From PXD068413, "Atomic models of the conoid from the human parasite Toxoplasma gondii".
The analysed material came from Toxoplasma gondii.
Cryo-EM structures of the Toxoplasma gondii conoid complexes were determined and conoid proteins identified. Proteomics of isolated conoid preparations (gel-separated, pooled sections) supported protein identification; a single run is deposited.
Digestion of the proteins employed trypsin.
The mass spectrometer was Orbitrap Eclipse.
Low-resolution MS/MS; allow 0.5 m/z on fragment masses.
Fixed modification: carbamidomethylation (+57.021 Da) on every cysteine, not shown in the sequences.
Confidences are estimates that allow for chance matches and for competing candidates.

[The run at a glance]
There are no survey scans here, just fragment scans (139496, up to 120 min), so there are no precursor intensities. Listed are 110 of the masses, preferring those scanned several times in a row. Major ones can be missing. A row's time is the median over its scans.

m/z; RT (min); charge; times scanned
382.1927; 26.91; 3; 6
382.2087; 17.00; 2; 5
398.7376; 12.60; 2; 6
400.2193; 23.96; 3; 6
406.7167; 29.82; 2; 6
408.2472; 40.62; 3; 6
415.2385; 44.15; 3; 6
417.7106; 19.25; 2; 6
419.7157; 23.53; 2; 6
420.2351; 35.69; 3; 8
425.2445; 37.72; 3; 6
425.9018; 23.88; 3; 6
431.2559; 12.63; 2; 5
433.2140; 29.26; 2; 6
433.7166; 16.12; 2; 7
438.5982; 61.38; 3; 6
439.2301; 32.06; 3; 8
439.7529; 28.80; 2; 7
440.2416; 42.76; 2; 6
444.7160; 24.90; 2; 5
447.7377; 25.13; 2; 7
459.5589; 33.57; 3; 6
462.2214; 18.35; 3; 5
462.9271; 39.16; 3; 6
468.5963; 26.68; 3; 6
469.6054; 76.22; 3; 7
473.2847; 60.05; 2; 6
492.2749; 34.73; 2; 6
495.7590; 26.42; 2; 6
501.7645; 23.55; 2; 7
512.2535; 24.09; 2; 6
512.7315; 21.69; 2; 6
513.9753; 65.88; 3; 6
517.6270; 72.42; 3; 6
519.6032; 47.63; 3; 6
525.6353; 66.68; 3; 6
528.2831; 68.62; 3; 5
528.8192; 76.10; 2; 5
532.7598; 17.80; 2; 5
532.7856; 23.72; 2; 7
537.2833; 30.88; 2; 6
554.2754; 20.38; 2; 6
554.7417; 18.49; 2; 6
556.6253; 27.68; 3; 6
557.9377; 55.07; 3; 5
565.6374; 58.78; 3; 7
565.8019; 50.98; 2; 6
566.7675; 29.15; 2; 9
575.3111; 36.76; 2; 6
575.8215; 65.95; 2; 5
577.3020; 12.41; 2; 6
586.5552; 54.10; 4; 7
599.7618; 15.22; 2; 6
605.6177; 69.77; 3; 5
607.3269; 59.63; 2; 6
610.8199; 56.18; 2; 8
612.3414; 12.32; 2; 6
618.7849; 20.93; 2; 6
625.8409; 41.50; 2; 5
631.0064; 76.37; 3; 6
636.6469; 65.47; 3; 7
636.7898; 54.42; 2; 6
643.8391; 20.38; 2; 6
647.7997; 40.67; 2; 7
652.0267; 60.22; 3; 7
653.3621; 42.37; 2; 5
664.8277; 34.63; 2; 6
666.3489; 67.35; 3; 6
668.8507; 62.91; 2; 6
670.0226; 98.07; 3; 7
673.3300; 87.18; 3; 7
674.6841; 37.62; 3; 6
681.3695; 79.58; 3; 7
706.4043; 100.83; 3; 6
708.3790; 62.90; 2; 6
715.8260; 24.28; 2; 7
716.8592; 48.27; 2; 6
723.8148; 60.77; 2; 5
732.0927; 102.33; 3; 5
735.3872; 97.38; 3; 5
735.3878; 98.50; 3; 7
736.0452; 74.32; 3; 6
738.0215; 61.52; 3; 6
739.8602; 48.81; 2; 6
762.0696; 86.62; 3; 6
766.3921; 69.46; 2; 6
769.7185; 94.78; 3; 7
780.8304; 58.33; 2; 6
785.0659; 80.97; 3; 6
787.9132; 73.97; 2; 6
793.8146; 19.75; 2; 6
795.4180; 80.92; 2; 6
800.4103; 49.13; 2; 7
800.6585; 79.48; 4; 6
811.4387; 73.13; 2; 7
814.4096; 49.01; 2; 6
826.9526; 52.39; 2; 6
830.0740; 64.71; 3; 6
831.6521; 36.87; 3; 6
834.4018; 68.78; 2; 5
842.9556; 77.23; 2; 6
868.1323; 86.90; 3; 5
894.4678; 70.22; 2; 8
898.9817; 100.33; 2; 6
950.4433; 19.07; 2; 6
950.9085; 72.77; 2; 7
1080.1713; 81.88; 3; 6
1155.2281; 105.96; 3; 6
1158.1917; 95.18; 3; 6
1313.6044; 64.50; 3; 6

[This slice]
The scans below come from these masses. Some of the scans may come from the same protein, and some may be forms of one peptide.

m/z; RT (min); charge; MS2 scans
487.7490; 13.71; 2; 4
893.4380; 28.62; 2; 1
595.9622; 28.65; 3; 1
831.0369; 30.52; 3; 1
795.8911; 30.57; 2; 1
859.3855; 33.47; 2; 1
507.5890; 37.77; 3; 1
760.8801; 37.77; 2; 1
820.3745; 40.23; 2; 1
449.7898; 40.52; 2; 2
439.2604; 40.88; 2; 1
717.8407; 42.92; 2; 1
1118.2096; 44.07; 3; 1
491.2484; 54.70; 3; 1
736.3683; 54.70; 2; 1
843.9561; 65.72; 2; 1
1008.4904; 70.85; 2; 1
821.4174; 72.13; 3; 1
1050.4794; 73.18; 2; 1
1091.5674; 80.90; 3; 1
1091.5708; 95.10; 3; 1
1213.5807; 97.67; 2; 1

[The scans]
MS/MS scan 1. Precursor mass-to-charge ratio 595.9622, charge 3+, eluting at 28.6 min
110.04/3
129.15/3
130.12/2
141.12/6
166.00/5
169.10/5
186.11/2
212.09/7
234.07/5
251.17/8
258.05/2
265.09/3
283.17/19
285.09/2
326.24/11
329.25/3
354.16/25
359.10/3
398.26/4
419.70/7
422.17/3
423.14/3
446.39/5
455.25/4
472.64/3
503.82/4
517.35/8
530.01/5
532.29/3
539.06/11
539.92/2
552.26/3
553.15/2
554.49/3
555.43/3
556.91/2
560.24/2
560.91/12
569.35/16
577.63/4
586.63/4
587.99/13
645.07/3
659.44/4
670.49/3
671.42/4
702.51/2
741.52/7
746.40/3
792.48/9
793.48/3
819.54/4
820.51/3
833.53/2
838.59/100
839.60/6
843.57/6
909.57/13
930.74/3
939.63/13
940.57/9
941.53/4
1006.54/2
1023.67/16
Best match: AAGGLTGAEAGSPSAAASSPR
Probability correct: 0.99
Source protein: Uncharacterized protein (TGME49_315280, S8EXC8)
Fragment ions: y4 = 446.39, y5 = 517.35, y12(2+) = 530.01, y7 = 659.44, y8 = 746.40, b11-H2O = 838.59, b11-H2O+i = 839.60, y9 = 843.57

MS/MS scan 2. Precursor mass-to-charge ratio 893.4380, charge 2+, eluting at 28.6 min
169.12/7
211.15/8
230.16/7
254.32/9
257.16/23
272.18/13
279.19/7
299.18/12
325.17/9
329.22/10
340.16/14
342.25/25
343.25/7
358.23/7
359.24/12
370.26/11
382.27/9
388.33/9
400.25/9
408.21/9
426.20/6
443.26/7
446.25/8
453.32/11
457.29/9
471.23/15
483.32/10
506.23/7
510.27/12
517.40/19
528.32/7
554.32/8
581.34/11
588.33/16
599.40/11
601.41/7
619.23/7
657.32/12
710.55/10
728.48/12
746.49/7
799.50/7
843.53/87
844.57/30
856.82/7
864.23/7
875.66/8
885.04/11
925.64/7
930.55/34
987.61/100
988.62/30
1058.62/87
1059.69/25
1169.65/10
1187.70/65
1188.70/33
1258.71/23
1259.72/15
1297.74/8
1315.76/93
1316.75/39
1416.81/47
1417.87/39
The same neutral mass as scan 1, at another charge and at about the same time. Shared peaks include scan 1's y4, y5, y8 and y9.
Best match: AAGGLTGAEAGSPSAAASSPR
Probability correct: 0.99
Source protein: Uncharacterized protein (TGME49_315280, S8EXC8)
Fragment ions: y2-H2O = 254.32, b4 = 257.16, y2 = 272.18, y3-NH3 or a5 = 342.25, y3 = 359.24, b5 = 370.26, a6 = 443.26, y4 = 446.25, b6-H2O = 453.32, b6 = 471.23, b7-H2O = 510.27, y5 = 517.40, b7 = 528.32, b8-H2O = 581.34, y6 = 588.33, b8 = 599.40, b9-H2O = 710.55, b9 = 728.48, y8 = 746.49, b10 = 799.50, y9 = 843.53, y9+i = 844.57, b12-H2O = 925.64, y10 = 930.55, y11 = 987.61, y11+i = 988.62, y12 = 1058.62, y12+i = 1059.69, y13-H2O = 1169.65, y13 = 1187.70, y13+i = 1188.70, y14 = 1258.71, y14+i = 1259.72, y15-H2O = 1297.74, y15 = 1315.76, y15+i = 1316.75, y16 = 1416.81, y16+i = 1417.87

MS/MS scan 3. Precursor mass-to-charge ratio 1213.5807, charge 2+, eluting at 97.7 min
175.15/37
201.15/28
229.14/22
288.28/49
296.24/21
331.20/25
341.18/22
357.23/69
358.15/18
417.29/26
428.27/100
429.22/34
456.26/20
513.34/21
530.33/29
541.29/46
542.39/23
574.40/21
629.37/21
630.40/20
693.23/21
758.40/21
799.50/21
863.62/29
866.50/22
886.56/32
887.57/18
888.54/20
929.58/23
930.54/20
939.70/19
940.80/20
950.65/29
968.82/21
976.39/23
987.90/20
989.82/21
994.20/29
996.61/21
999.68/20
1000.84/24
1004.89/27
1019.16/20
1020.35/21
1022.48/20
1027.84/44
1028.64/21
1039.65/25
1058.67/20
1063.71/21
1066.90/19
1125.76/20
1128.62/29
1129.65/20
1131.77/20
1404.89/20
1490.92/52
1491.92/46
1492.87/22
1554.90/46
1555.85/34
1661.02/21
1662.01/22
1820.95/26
Best match: unknown

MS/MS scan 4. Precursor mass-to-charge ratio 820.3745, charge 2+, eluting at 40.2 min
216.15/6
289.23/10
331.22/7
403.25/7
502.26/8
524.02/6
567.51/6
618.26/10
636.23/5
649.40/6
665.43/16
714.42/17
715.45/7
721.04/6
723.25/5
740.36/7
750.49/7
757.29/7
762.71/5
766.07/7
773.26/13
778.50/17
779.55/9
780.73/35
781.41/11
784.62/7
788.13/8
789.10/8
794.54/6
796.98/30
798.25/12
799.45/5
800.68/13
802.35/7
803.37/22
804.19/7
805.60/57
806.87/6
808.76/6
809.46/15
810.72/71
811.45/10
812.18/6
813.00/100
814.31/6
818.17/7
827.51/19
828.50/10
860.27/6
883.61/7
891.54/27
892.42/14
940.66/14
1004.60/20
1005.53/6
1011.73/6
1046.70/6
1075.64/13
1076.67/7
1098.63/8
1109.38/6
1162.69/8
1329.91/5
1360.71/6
Best match: SQDM(ox)SAILEM(ox)GGVGGR
Probability correct: 0.90
Source protein: Uncharacterized protein (TGME49_315280, S8EXC8)
Fragment ions: b2 = 216.15, y3 = 289.23, b3 = 331.22, y6 = 502.26, b6-H2O = 618.26, b6 = 636.23, y7 = 649.40, y8 = 778.50, y8+i = 779.55, prec-H2O(2+) = 811.45, y9 = 891.54, y9+i = 892.42, y10 = 1004.60, y10+i = 1005.53, y11 = 1075.64, y11+i = 1076.67, y12 = 1162.69

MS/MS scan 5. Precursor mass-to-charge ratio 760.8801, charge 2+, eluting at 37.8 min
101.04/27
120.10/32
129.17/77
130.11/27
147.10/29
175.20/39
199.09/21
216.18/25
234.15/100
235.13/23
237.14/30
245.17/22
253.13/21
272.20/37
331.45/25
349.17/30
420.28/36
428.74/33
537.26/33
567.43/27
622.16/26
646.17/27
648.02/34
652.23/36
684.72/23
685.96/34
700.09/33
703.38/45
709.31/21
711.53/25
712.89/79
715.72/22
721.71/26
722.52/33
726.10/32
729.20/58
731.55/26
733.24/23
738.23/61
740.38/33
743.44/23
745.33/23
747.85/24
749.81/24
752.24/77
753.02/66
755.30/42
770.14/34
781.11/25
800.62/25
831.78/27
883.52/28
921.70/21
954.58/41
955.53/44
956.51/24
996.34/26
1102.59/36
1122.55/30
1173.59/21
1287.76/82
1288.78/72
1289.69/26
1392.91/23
Best match: LREPCVAGAFADSK
Probability correct: 0.99
Source protein: Uncharacterized protein (TGME49_315280, S8EXC8)
Fragment ions: immonium F = 120.10, y1-H2O = 129.17, y1 = 147.10, y2-H2O = 216.18, y2 = 234.15, b2-NH3 = 253.13, y3 = 349.17, y4 = 420.28, y5 = 567.43, prec-H2O(2+) = 752.24, b6 = 755.30, b8 = 883.52, b9 = 954.58, y11 = 1122.55, b12 = 1287.76, b12+i = 1288.78

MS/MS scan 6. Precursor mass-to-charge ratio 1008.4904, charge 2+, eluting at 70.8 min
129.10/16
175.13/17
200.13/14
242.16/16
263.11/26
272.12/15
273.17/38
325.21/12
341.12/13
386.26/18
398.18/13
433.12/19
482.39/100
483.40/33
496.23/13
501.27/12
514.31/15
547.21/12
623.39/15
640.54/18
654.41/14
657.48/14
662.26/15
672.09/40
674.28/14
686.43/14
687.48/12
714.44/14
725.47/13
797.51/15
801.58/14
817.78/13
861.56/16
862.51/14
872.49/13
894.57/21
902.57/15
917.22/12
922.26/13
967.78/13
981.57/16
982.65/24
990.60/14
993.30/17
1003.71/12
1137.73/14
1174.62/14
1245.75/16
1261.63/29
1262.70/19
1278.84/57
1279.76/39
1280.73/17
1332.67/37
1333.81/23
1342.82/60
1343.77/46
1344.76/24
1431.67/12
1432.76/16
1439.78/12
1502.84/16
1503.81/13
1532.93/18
Best match: GSQLQCPPYLM(ox)AGDPLPR
Probability correct: 0.99
Source protein: Uncharacterized protein (TGME49_315280, S8EXC8)
Fragment ions: y1 = 175.13, y2 = 272.12, b3 = 273.17, b4 = 386.26, y4 = 482.39, y4+i = 483.40, b5-H2O = 496.23, b5 = 514.31, y11(2+) = 623.39, y6 = 654.41, y12(2+) = 672.09, b6 = 674.28, y7 = 725.47, y8 = 872.49, y11 = 1245.75, y12 = 1342.82, y12+i = 1343.77, y13 = 1502.84, y13+i = 1503.81

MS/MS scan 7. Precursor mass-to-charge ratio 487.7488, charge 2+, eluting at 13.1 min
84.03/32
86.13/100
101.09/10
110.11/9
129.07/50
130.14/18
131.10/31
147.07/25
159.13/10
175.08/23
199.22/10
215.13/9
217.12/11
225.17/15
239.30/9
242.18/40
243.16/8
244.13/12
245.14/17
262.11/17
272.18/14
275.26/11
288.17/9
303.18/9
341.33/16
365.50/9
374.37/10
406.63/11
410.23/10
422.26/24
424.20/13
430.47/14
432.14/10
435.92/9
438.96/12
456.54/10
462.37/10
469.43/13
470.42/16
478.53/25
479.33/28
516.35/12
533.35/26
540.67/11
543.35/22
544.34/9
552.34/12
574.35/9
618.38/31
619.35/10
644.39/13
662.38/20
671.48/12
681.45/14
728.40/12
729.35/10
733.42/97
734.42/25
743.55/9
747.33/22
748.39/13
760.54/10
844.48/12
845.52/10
Best match: LQAEAAESR
Probability correct: 0.95
Source protein: Uncharacterized protein (TGME49_315280, S8EXC8)
Fragment ions: y1 = 175.08, b2-NH3 = 225.17, b2 = 242.18, y2-NH3 = 245.14, y2 = 262.11, y4 = 462.37, y5 = 533.35, y6 = 662.38, y7 = 733.42, y7+i = 734.42

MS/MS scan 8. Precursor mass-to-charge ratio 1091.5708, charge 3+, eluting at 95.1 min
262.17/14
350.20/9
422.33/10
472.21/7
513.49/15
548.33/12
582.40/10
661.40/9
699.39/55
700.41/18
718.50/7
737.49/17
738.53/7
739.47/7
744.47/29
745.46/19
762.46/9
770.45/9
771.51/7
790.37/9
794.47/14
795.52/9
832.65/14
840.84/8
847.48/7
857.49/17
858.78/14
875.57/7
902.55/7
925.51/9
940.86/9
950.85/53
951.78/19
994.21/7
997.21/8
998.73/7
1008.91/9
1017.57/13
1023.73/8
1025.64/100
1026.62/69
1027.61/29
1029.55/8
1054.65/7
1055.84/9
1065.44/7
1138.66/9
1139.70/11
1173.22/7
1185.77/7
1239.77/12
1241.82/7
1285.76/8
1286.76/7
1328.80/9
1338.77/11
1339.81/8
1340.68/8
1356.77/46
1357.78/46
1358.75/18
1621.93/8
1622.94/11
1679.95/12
Best match: QIEDLLHPSPATAPPAGPQLTLPASAPPQDSR
Probability correct: 0.90
Source protein: Uncharacterized protein (TGME49_315280, S8EXC8)
Fragment ions: y2 = 262.17, y6(2+) = 350.20, y10(2+) = 513.49, b5-NH3 = 582.40, y6 = 699.39, y6+i = 700.41, y7 = 770.45, y8 = 857.49, y19(2+) = 950.85, b20(2+) = 1017.57, y10 = 1025.64, y10+i = 1026.62, y11 = 1138.66, b23(2+) = 1173.22, y12 = 1239.77, b12-NH3 = 1285.76, b12-NH3+i = 1286.76, y27-H2O(2+) = 1328.80, b13-NH3 = 1356.77, b13-NH3+i = 1357.78

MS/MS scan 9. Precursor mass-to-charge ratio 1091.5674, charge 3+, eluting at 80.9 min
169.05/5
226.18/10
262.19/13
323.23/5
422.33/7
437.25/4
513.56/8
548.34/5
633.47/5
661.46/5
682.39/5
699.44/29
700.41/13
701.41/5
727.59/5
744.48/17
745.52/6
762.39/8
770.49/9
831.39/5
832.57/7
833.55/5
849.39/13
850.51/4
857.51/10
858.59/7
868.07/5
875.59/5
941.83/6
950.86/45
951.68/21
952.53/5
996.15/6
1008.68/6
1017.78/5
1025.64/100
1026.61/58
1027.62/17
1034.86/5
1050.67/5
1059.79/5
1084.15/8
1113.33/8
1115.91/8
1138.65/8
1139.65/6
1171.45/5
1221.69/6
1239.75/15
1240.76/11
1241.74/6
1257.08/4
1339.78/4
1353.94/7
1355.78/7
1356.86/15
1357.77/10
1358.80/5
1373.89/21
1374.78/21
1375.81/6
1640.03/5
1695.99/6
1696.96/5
The same precursor as scan 8, but 14 min earlier. Recurring here: scan 8's y6, y7, y8, y10, y10(2+), y11, y12 and y19(2+).
Best match: QIEDLLHPSPATAPPAGPQLTLPASAPPQDSR
Probability correct: 0.90
Source protein: Uncharacterized protein (TGME49_315280, S8EXC8)
Fragment ions: y2 = 262.19, y10(2+) = 513.56, y6-NH3 = 682.39, y6 = 699.44, y6+i = 700.41, y7 = 770.49, b7-NH3 = 832.57, b7-NH3+i = 833.55, b7 = 849.39, b7+i = 850.51, y8 = 857.51, y19(2+) = 950.86, b20(2+) = 1017.78, y10 = 1025.64, y10+i = 1026.61, y11 = 1138.65, y11+i = 1139.65, y12-H2O = 1221.69, y12 = 1239.75, y12+i = 1240.76, b13-H2O = 1355.78, b13-NH3 = 1356.86, b13-NH3+i = 1357.77, b13 = 1373.89, b13+i = 1374.78, b17 = 1695.99, b17+i = 1696.96

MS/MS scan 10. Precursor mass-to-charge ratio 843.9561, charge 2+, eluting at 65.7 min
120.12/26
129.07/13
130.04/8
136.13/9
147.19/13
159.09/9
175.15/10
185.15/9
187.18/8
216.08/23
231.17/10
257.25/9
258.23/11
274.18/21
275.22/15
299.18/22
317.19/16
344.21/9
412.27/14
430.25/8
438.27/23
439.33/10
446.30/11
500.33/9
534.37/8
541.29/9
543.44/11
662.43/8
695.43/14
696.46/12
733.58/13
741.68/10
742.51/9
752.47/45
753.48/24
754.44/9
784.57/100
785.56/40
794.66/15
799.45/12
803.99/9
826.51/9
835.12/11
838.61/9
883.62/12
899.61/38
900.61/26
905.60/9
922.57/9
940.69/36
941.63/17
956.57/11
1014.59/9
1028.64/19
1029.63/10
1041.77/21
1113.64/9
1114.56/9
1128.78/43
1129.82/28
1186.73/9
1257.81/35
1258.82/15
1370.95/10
Best match: SQTLESTGVPQLSLAR
Probability correct: 0.99
Source protein: Uncharacterized protein (TGME49_315750, S8EX86)
Fragment ions: y1 = 175.15, b2 = 216.08, b3-H2O = 299.18, b3 = 317.19, b4-H2O = 412.27, b4 = 430.25, y4 = 446.30, b5-H2O = 541.29, y7 = 784.57, y7+i = 785.56, prec-H2O(2+) = 835.12, y8 = 883.62, y9 = 940.69, y9+i = 941.63, y10 = 1041.77, y11 = 1128.78, y11+i = 1129.82, y12 = 1257.81, y12+i = 1258.82, y13 = 1370.95

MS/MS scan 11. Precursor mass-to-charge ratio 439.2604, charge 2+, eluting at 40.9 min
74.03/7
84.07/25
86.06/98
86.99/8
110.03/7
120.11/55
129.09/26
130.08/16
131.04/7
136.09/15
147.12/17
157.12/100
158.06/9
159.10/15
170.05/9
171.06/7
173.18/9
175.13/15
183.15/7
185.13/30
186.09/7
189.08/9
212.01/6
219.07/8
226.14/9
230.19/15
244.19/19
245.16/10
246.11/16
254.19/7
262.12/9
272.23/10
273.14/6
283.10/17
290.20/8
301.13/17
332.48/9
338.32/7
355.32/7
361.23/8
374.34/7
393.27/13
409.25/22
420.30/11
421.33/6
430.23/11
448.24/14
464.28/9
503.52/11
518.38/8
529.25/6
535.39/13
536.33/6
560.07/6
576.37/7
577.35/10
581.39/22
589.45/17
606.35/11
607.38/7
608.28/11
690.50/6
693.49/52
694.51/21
Best match: ALSAAAFVK
Probability correct: 0.99
Source protein: aconitate hydratase (TGRH88_046320, A0A7J6K2I2)
Fragment ions: immonium L/I = 86.06, immonium F = 120.11, y1-H2O = 129.09, y1 = 147.12, a2 = 157.12, b2 = 185.13, a3 = 244.19, y2 = 246.11, b3-H2O = 254.19, b3 = 272.23, y3 = 393.27, prec-H2O(2+) = 430.23, y4 = 464.28, y5-NH3 = 518.38, y5 = 535.39, y5+i = 536.33, y6 = 606.35, y7 = 693.49, y7+i = 694.51

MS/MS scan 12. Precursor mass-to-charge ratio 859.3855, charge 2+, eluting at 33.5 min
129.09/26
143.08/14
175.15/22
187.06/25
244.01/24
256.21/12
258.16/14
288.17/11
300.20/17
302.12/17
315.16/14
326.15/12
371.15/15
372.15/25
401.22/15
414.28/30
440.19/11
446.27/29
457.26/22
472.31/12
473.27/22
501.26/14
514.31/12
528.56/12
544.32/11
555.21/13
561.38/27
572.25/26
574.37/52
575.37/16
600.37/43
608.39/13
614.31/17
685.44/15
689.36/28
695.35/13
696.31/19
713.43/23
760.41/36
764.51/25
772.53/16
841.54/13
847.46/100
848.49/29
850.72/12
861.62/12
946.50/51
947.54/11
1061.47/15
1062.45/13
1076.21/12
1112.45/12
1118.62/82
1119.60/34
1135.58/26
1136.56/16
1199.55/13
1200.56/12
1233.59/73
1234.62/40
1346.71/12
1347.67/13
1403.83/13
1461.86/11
Best match: GEAGGLDGDVSADTGGPSR
Probability correct: 0.99
Source protein: Uncharacterized protein (TGME49_315280, S8EXC8)
Fragment ions: y1 = 175.15, b2 = 187.06, b3 = 258.16, b4 = 315.16, b5 = 372.15, a6 = 457.26, y5 = 473.27, a7 = 572.25, y6 = 574.37, y6+i = 575.37, b7 = 600.37, y7 = 689.36, y8 = 760.41, y9 = 847.46, y9+i = 848.49, y10 = 946.50, y10+i = 947.54, y11 = 1061.47, y12 = 1118.62, y12+i = 1119.60, y13 = 1233.59, y13+i = 1234.62, y14 = 1346.71

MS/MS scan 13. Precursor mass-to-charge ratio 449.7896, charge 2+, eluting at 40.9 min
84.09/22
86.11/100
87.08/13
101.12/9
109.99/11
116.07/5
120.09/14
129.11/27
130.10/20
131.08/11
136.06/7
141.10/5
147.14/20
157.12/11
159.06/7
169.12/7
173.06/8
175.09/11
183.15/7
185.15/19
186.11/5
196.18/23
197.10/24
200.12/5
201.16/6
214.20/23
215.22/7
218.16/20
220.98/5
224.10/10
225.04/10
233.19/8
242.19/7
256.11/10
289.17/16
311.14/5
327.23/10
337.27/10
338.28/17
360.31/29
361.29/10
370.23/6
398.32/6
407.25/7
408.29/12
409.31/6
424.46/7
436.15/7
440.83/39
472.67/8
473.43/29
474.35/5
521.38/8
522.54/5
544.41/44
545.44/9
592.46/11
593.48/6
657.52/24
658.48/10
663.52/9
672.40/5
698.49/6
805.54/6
Best match: QLLAIAAAK
Probability correct: 0.99
Source protein: Uncharacterized protein (TGME49_315280, S8EXC8)
Fragment ions: immonium L/I = 86.11, a1 = 101.12, y1-H2O = 129.11, y1 = 147.14, y2-H2O = 200.12, y2-NH3 = 201.16, a2 = 214.20, y2 = 218.16, b2-H2O = 224.10, b2 = 242.19, y3 = 289.17, a3 = 327.23, b3-H2O = 337.27, b3-NH3 = 338.28, y4 = 360.31, y4+i = 361.29, a4 = 398.32, b4-H2O = 408.29, prec-H2O(2+) = 440.83, y5 = 473.43, y5+i = 474.35, b5-H2O = 521.38, y6 = 544.41, y6+i = 545.44, b6-H2O = 592.46, y7 = 657.52, y7+i = 658.48, b7-H2O = 663.52

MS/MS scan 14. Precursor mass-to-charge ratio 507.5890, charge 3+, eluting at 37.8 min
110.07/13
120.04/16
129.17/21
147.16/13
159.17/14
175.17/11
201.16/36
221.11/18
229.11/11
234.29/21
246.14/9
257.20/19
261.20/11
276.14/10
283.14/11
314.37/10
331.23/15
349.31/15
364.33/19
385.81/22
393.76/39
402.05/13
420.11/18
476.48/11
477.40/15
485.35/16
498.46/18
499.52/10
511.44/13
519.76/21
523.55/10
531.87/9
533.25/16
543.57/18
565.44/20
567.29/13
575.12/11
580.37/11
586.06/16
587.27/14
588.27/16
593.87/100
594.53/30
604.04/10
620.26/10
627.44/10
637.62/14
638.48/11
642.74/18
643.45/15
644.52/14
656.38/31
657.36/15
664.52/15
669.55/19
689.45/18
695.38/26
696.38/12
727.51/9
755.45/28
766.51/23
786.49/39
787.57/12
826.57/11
Same neutral mass as scan 5, at another charge and at about the same time. Recurring here: scan 5's b6, y1, y2, y3 and y5.
Best match: LREPCVAGAFADSK
Probability correct: 0.99
Source protein: Uncharacterized protein (TGME49_315280, S8EXC8)
Fragment ions: immonium F = 120.04, y1-H2O = 129.17, y1 = 147.16, y2 = 234.29, y3-H2O = 331.23, y3 = 349.31, y5 = 567.29, b5 = 656.38, b5+i = 657.36, y7 = 695.38, y7+i = 696.38, b6 = 755.45, y8 = 766.51, b7 = 826.57

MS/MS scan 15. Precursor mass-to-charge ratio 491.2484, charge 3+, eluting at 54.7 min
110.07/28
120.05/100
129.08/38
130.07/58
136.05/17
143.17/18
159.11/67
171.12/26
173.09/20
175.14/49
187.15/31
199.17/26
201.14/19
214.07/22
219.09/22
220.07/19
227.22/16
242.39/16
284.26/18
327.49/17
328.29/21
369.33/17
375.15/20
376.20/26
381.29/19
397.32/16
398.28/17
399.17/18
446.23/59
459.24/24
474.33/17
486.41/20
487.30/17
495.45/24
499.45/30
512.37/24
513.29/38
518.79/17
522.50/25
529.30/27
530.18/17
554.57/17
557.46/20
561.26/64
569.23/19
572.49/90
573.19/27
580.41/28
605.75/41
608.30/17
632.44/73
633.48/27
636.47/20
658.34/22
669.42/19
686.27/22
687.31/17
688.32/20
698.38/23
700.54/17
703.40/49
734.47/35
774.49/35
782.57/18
Best match: QAQALWAAADAAER
Probability correct: 0.99
Source protein: Uncharacterized protein (TGME49_315280, S8EXC8)
Fragment ions: immonium W = 159.11, y1 = 175.14, b3 = 328.29, y3 = 375.15, b4 = 399.17, y4 = 446.23, b5 = 512.37, y5 = 561.26, y6 = 632.44, y6+i = 633.48, b6 = 698.38, y7 = 703.40, y8 = 774.49

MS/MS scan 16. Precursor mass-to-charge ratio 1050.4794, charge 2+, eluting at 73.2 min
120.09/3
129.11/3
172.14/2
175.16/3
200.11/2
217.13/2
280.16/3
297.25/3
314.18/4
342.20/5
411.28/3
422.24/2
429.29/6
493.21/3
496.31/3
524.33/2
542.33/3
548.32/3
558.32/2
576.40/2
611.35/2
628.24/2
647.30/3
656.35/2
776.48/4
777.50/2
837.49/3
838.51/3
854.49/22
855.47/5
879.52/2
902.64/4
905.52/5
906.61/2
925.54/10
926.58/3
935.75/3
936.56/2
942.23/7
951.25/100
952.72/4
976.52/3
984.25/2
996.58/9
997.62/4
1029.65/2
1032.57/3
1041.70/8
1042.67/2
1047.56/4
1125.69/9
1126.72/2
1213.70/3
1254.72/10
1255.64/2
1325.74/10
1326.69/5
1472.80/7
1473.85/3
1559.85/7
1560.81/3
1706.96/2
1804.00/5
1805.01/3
Best match: QAPPFSFAEEAAPTYASCR
Probability correct: 0.99
Source protein: Uncharacterized protein (TGME49_315280, S8EXC8)
Fragment ions: immonium F = 120.09, y1 = 175.16, b2 = 200.11, b3-NH3 = 280.16, b3 = 297.25, y3 = 422.24, y4 = 493.21, b5-NH3 = 524.33, b6-NH3 = 611.35, y5 = 656.35, y7-NH3 = 837.49, y7 = 854.49, y7+i = 855.47, y16(2+) = 902.64, y8 = 925.54, y8+i = 926.58, y17(2+) = 951.25, y9 = 996.58, y9+i = 997.62, prec-H2O(2+) = 1041.70, y10 = 1125.69, y10+i = 1126.72, y11 = 1254.72, y11+i = 1255.64, y12 = 1325.74, y13 = 1472.80, y13+i = 1473.85, y14 = 1559.85, y14+i = 1560.81, y15 = 1706.96, y16 = 1804.00, y16+i = 1805.01

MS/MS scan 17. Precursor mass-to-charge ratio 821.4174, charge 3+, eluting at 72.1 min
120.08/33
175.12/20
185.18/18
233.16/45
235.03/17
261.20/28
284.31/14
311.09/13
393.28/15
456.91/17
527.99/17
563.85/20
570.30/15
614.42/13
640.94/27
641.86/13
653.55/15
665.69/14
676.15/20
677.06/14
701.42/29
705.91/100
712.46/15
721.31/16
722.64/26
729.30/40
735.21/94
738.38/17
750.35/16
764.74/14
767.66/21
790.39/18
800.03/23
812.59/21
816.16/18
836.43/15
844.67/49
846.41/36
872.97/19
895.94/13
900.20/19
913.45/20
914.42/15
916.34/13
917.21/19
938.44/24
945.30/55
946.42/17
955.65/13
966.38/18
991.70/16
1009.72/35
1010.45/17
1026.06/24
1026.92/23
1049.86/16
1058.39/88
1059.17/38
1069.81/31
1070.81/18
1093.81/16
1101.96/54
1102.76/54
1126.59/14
Best match: LFSPEGSFVM(ox)APEVTPETPVRR
Probability correct: 0.99
Source protein: Uncharacterized protein (TGME49_315750, S8EX86)
Fragment ions: immonium F = 120.08, y1 = 175.12, a2 = 233.16, b2 = 261.20, y19(3+) = 705.91, y13(2+) = 750.35, y7-H2O = 836.43, b16-H2O(2+) = 844.67, y15(2+) = 872.97, y16(2+) = 916.34, y8-NH3 = 938.44, y17(2+) = 945.30, y8 = 955.65, y18(2+) = 1009.72, y19(2+) = 1058.39, y20(2+) = 1101.96

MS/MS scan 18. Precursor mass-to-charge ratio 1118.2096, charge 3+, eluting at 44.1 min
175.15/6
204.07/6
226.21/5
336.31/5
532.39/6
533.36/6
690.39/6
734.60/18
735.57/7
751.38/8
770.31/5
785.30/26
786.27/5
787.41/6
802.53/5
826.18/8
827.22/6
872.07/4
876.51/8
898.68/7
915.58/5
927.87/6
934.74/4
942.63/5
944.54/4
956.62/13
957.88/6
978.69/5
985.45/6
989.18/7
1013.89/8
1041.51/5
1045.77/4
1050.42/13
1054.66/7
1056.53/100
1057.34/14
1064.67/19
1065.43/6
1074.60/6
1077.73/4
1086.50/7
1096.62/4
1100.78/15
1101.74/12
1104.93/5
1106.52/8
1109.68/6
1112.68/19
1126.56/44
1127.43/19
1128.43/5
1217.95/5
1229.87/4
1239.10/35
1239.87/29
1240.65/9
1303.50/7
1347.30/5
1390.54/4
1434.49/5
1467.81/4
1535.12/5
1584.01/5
Best match: unidentified

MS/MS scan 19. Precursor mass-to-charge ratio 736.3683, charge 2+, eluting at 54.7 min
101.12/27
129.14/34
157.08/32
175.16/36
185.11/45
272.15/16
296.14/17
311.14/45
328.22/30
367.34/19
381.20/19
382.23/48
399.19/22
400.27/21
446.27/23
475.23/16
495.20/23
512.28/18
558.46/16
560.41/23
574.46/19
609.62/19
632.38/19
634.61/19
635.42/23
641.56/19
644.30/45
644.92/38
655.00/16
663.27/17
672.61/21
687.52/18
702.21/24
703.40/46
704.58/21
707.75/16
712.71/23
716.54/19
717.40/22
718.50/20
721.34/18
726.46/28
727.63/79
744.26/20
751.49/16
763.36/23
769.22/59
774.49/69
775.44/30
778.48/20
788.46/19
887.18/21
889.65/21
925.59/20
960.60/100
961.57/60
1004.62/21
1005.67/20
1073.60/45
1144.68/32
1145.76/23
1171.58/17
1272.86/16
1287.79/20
The same neutral mass as scan 15, in a different charge state and at about the same time. Shared peaks include that scan's b3, b4, b5, y1, y4, y6, y7 and y8.
Best match: QAQALWAAADAAER
Probability correct: 0.99
Source protein: Uncharacterized protein (TGME49_315280, S8EXC8)
Fragment ions: a1 = 101.12, y1-H2O = 157.08, y1 = 175.16, b3-NH3 = 311.14, b3 = 328.22, b4-H2O = 381.20, b4-NH3 = 382.23, b4 = 399.19, y4 = 446.27, b5 = 512.28, y6 = 632.38, y13(2+) = 672.61, y7 = 703.40, y7+i = 704.58, prec-H2O(2+) = 727.63, b7-H2O = 751.49, y8 = 774.49, y8+i = 775.44, y9 = 960.60, y9+i = 961.57, y10 = 1073.60, y11 = 1144.68, y11+i = 1145.76

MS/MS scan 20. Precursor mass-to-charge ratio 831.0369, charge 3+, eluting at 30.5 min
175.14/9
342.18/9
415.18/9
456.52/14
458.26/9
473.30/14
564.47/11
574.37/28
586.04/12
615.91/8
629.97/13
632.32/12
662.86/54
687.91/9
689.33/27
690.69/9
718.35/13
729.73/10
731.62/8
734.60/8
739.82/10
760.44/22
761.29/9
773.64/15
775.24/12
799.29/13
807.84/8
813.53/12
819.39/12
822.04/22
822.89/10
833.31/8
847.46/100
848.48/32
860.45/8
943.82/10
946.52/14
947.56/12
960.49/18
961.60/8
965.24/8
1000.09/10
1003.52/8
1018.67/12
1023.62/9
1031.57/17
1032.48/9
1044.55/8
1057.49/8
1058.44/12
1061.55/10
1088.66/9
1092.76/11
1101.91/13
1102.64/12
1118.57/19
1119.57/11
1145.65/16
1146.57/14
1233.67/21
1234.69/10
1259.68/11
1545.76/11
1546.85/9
Compared with scan 12, the neutral mass is about 773.33 Da heavier. Recurring here: that scan's y6, y7, y8, y9, y10, y11, y12 and y13. Shifted by that mass: scan 12's b2 to 960.49 (b10 here), b3 to 1031.57 (b11 here), b4 to 1088.66 (b12 here).
Best match: SGGSAEERGEAGGLDGDVSADTGGPSR
Probability correct: 0.99
Source protein: Uncharacterized protein (TGME49_315280, S8EXC8)
Fragment ions: y1 = 175.14, b5-H2O or y3-NH3 = 342.18, y5 = 473.30, b13-H2O(2+) = 564.47, y6 = 574.37, b14(2+) = 629.97, y7 = 689.33, y8 = 760.44, y8+i = 761.29, b17(2+) = 773.64, y18-H2O(2+) = 822.04, y9 = 847.46, y9+i = 848.48, y10 = 946.52, b10 = 960.49, b10+i = 961.60, a11 = 1003.52, b11 = 1031.57, b11+i = 1032.48, y11-NH3 = 1044.55, y22-H2O(2+) = 1057.49, y11 = 1061.55, b12 = 1088.66, y23(2+) = 1101.91, y12 = 1118.57, y12+i = 1119.57, y24(2+) or b13 = 1145.65, y13 = 1233.67, y13+i = 1234.69, b17 = 1545.76, b17+i = 1546.85

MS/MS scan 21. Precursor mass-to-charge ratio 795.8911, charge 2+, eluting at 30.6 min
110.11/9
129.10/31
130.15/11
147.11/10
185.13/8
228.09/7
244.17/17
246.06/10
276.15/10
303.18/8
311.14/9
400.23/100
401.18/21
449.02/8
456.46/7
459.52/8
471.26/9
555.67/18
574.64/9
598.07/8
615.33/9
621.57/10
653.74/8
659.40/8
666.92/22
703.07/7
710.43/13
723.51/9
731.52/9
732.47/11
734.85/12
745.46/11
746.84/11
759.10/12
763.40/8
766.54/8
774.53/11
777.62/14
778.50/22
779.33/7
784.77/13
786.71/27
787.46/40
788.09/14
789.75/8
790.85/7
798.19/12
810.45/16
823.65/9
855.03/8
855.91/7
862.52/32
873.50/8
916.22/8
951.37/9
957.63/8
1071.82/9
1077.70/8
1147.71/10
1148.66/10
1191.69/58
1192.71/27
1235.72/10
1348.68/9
Best match: RQDPPSEFLGTSEK
Probability correct: 0.90
Source protein: Uncharacterized protein (TGME49_315280, S8EXC8)
Fragment ions: a1 = 129.10, y1 = 147.11, y2 = 276.15, b3 = 400.23, b3+i = 401.18, y7-H2O = 763.40, b7 = 810.45, b8 = 957.63, y10-NH3 = 1077.70, y11 = 1191.69, y11+i = 1192.71

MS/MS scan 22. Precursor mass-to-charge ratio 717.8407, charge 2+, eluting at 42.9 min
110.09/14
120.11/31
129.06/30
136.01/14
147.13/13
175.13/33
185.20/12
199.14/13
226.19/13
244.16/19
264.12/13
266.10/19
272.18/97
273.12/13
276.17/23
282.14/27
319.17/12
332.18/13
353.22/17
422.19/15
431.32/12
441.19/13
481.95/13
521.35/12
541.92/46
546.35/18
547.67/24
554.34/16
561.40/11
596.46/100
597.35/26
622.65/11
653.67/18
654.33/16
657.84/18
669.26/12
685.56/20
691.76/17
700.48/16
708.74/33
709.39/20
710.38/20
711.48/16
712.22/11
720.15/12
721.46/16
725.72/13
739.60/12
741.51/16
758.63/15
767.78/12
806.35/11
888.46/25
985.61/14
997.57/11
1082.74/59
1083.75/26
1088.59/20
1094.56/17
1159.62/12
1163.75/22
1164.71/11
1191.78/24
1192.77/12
Compared with scan 21, the neutral mass is about 156.10 Da lighter. Shared peaks include scan 21's y1, y2 and y11. Moved by the same mass: scan 21's b3 to 244.16 (b2 here), b7 to 654.33 (b6 here).
Best match: QDPPSEFLGTSEK
Probability correct: 0.80
Source protein: Uncharacterized protein (TGME49_315280, S8EXC8), if the peptide is right
Fragment ions: immonium F = 120.11, y1-H2O = 129.06, y1 = 147.13, b2-H2O = 226.19, b2 = 244.16, y2 = 276.17, y5 = 521.35, y11(2+) = 596.46, b6 = 654.33, prec-H2O(2+) = 708.74, y9 = 997.57, y10 = 1094.56, b11 = 1159.62, y11 = 1191.78, y11+i = 1192.77

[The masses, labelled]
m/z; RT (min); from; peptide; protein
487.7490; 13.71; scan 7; LQAEAAESR; Uncharacterized protein (S8EXC8)
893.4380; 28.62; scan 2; AAGGLTGAEAGSPSAAASSPR; Uncharacterized protein (S8EXC8)
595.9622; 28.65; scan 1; AAGGLTGAEAGSPSAAASSPR; Uncharacterized protein (S8EXC8)
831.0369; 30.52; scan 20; SGGSAEERGEAGGLDGDVSADTGGPSR; Uncharacterized protein (S8EXC8)
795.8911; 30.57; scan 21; RQDPPSEFLGTSEK; Uncharacterized protein (S8EXC8)
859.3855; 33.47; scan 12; GEAGGLDGDVSADTGGPSR; Uncharacterized protein (S8EXC8)
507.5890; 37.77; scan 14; LREPCVAGAFADSK; Uncharacterized protein (S8EXC8)
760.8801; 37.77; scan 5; LREPCVAGAFADSK; Uncharacterized protein (S8EXC8)
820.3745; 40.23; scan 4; SQDM(ox)SAILEM(ox)GGVGGR; Uncharacterized protein (S8EXC8)
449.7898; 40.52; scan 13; QLLAIAAAK; Uncharacterized protein (S8EXC8)
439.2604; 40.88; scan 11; ALSAAAFVK; aconitate hydratase (A0A7J6K2I2)
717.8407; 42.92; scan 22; QDPPSEFLGTSEK (uncertain); Uncharacterized protein (S8EXC8), if the peptide is right
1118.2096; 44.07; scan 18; unassigned; -
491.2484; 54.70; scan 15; QAQALWAAADAAER; Uncharacterized protein (S8EXC8)
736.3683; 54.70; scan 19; QAQALWAAADAAER; Uncharacterized protein (S8EXC8)
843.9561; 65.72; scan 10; SQTLESTGVPQLSLAR; Uncharacterized protein (S8EX86)
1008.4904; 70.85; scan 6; GSQLQCPPYLM(ox)AGDPLPR; Uncharacterized protein (S8EXC8)
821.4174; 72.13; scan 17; LFSPEGSFVM(ox)APEVTPETPVRR; Uncharacterized protein (S8EX86)
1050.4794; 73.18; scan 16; QAPPFSFAEEAAPTYASCR; Uncharacterized protein (S8EXC8)
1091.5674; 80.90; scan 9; QIEDLLHPSPATAPPAGPQLTLPASAPPQDSR; Uncharacterized protein (S8EXC8)
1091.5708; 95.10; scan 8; QIEDLLHPSPATAPPAGPQLTLPASAPPQDSR; Uncharacterized protein (S8EXC8)
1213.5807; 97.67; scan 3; unassigned; -

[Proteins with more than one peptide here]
- Scans 1, 2, 4, 5, 6, 7, 8, 9, 12, 13, 14, 15, 16, 19, 20 and 21: 12 peptides of Uncharacterized protein (TGME49_315280, S8EXC8). These scans cover residues 21-41, 54-72, 78-86, 111-124, 238-278, 534-549, 630-661, 784-792, 891-908 and 992-1005 of its 1081 residues. Scan 22 may belong here too.
- Scans 10 and 17: 2 peptides of Uncharacterized protein (TGME49_315750, S8EX86). These scans cover residues 24-61 of its 231 residues.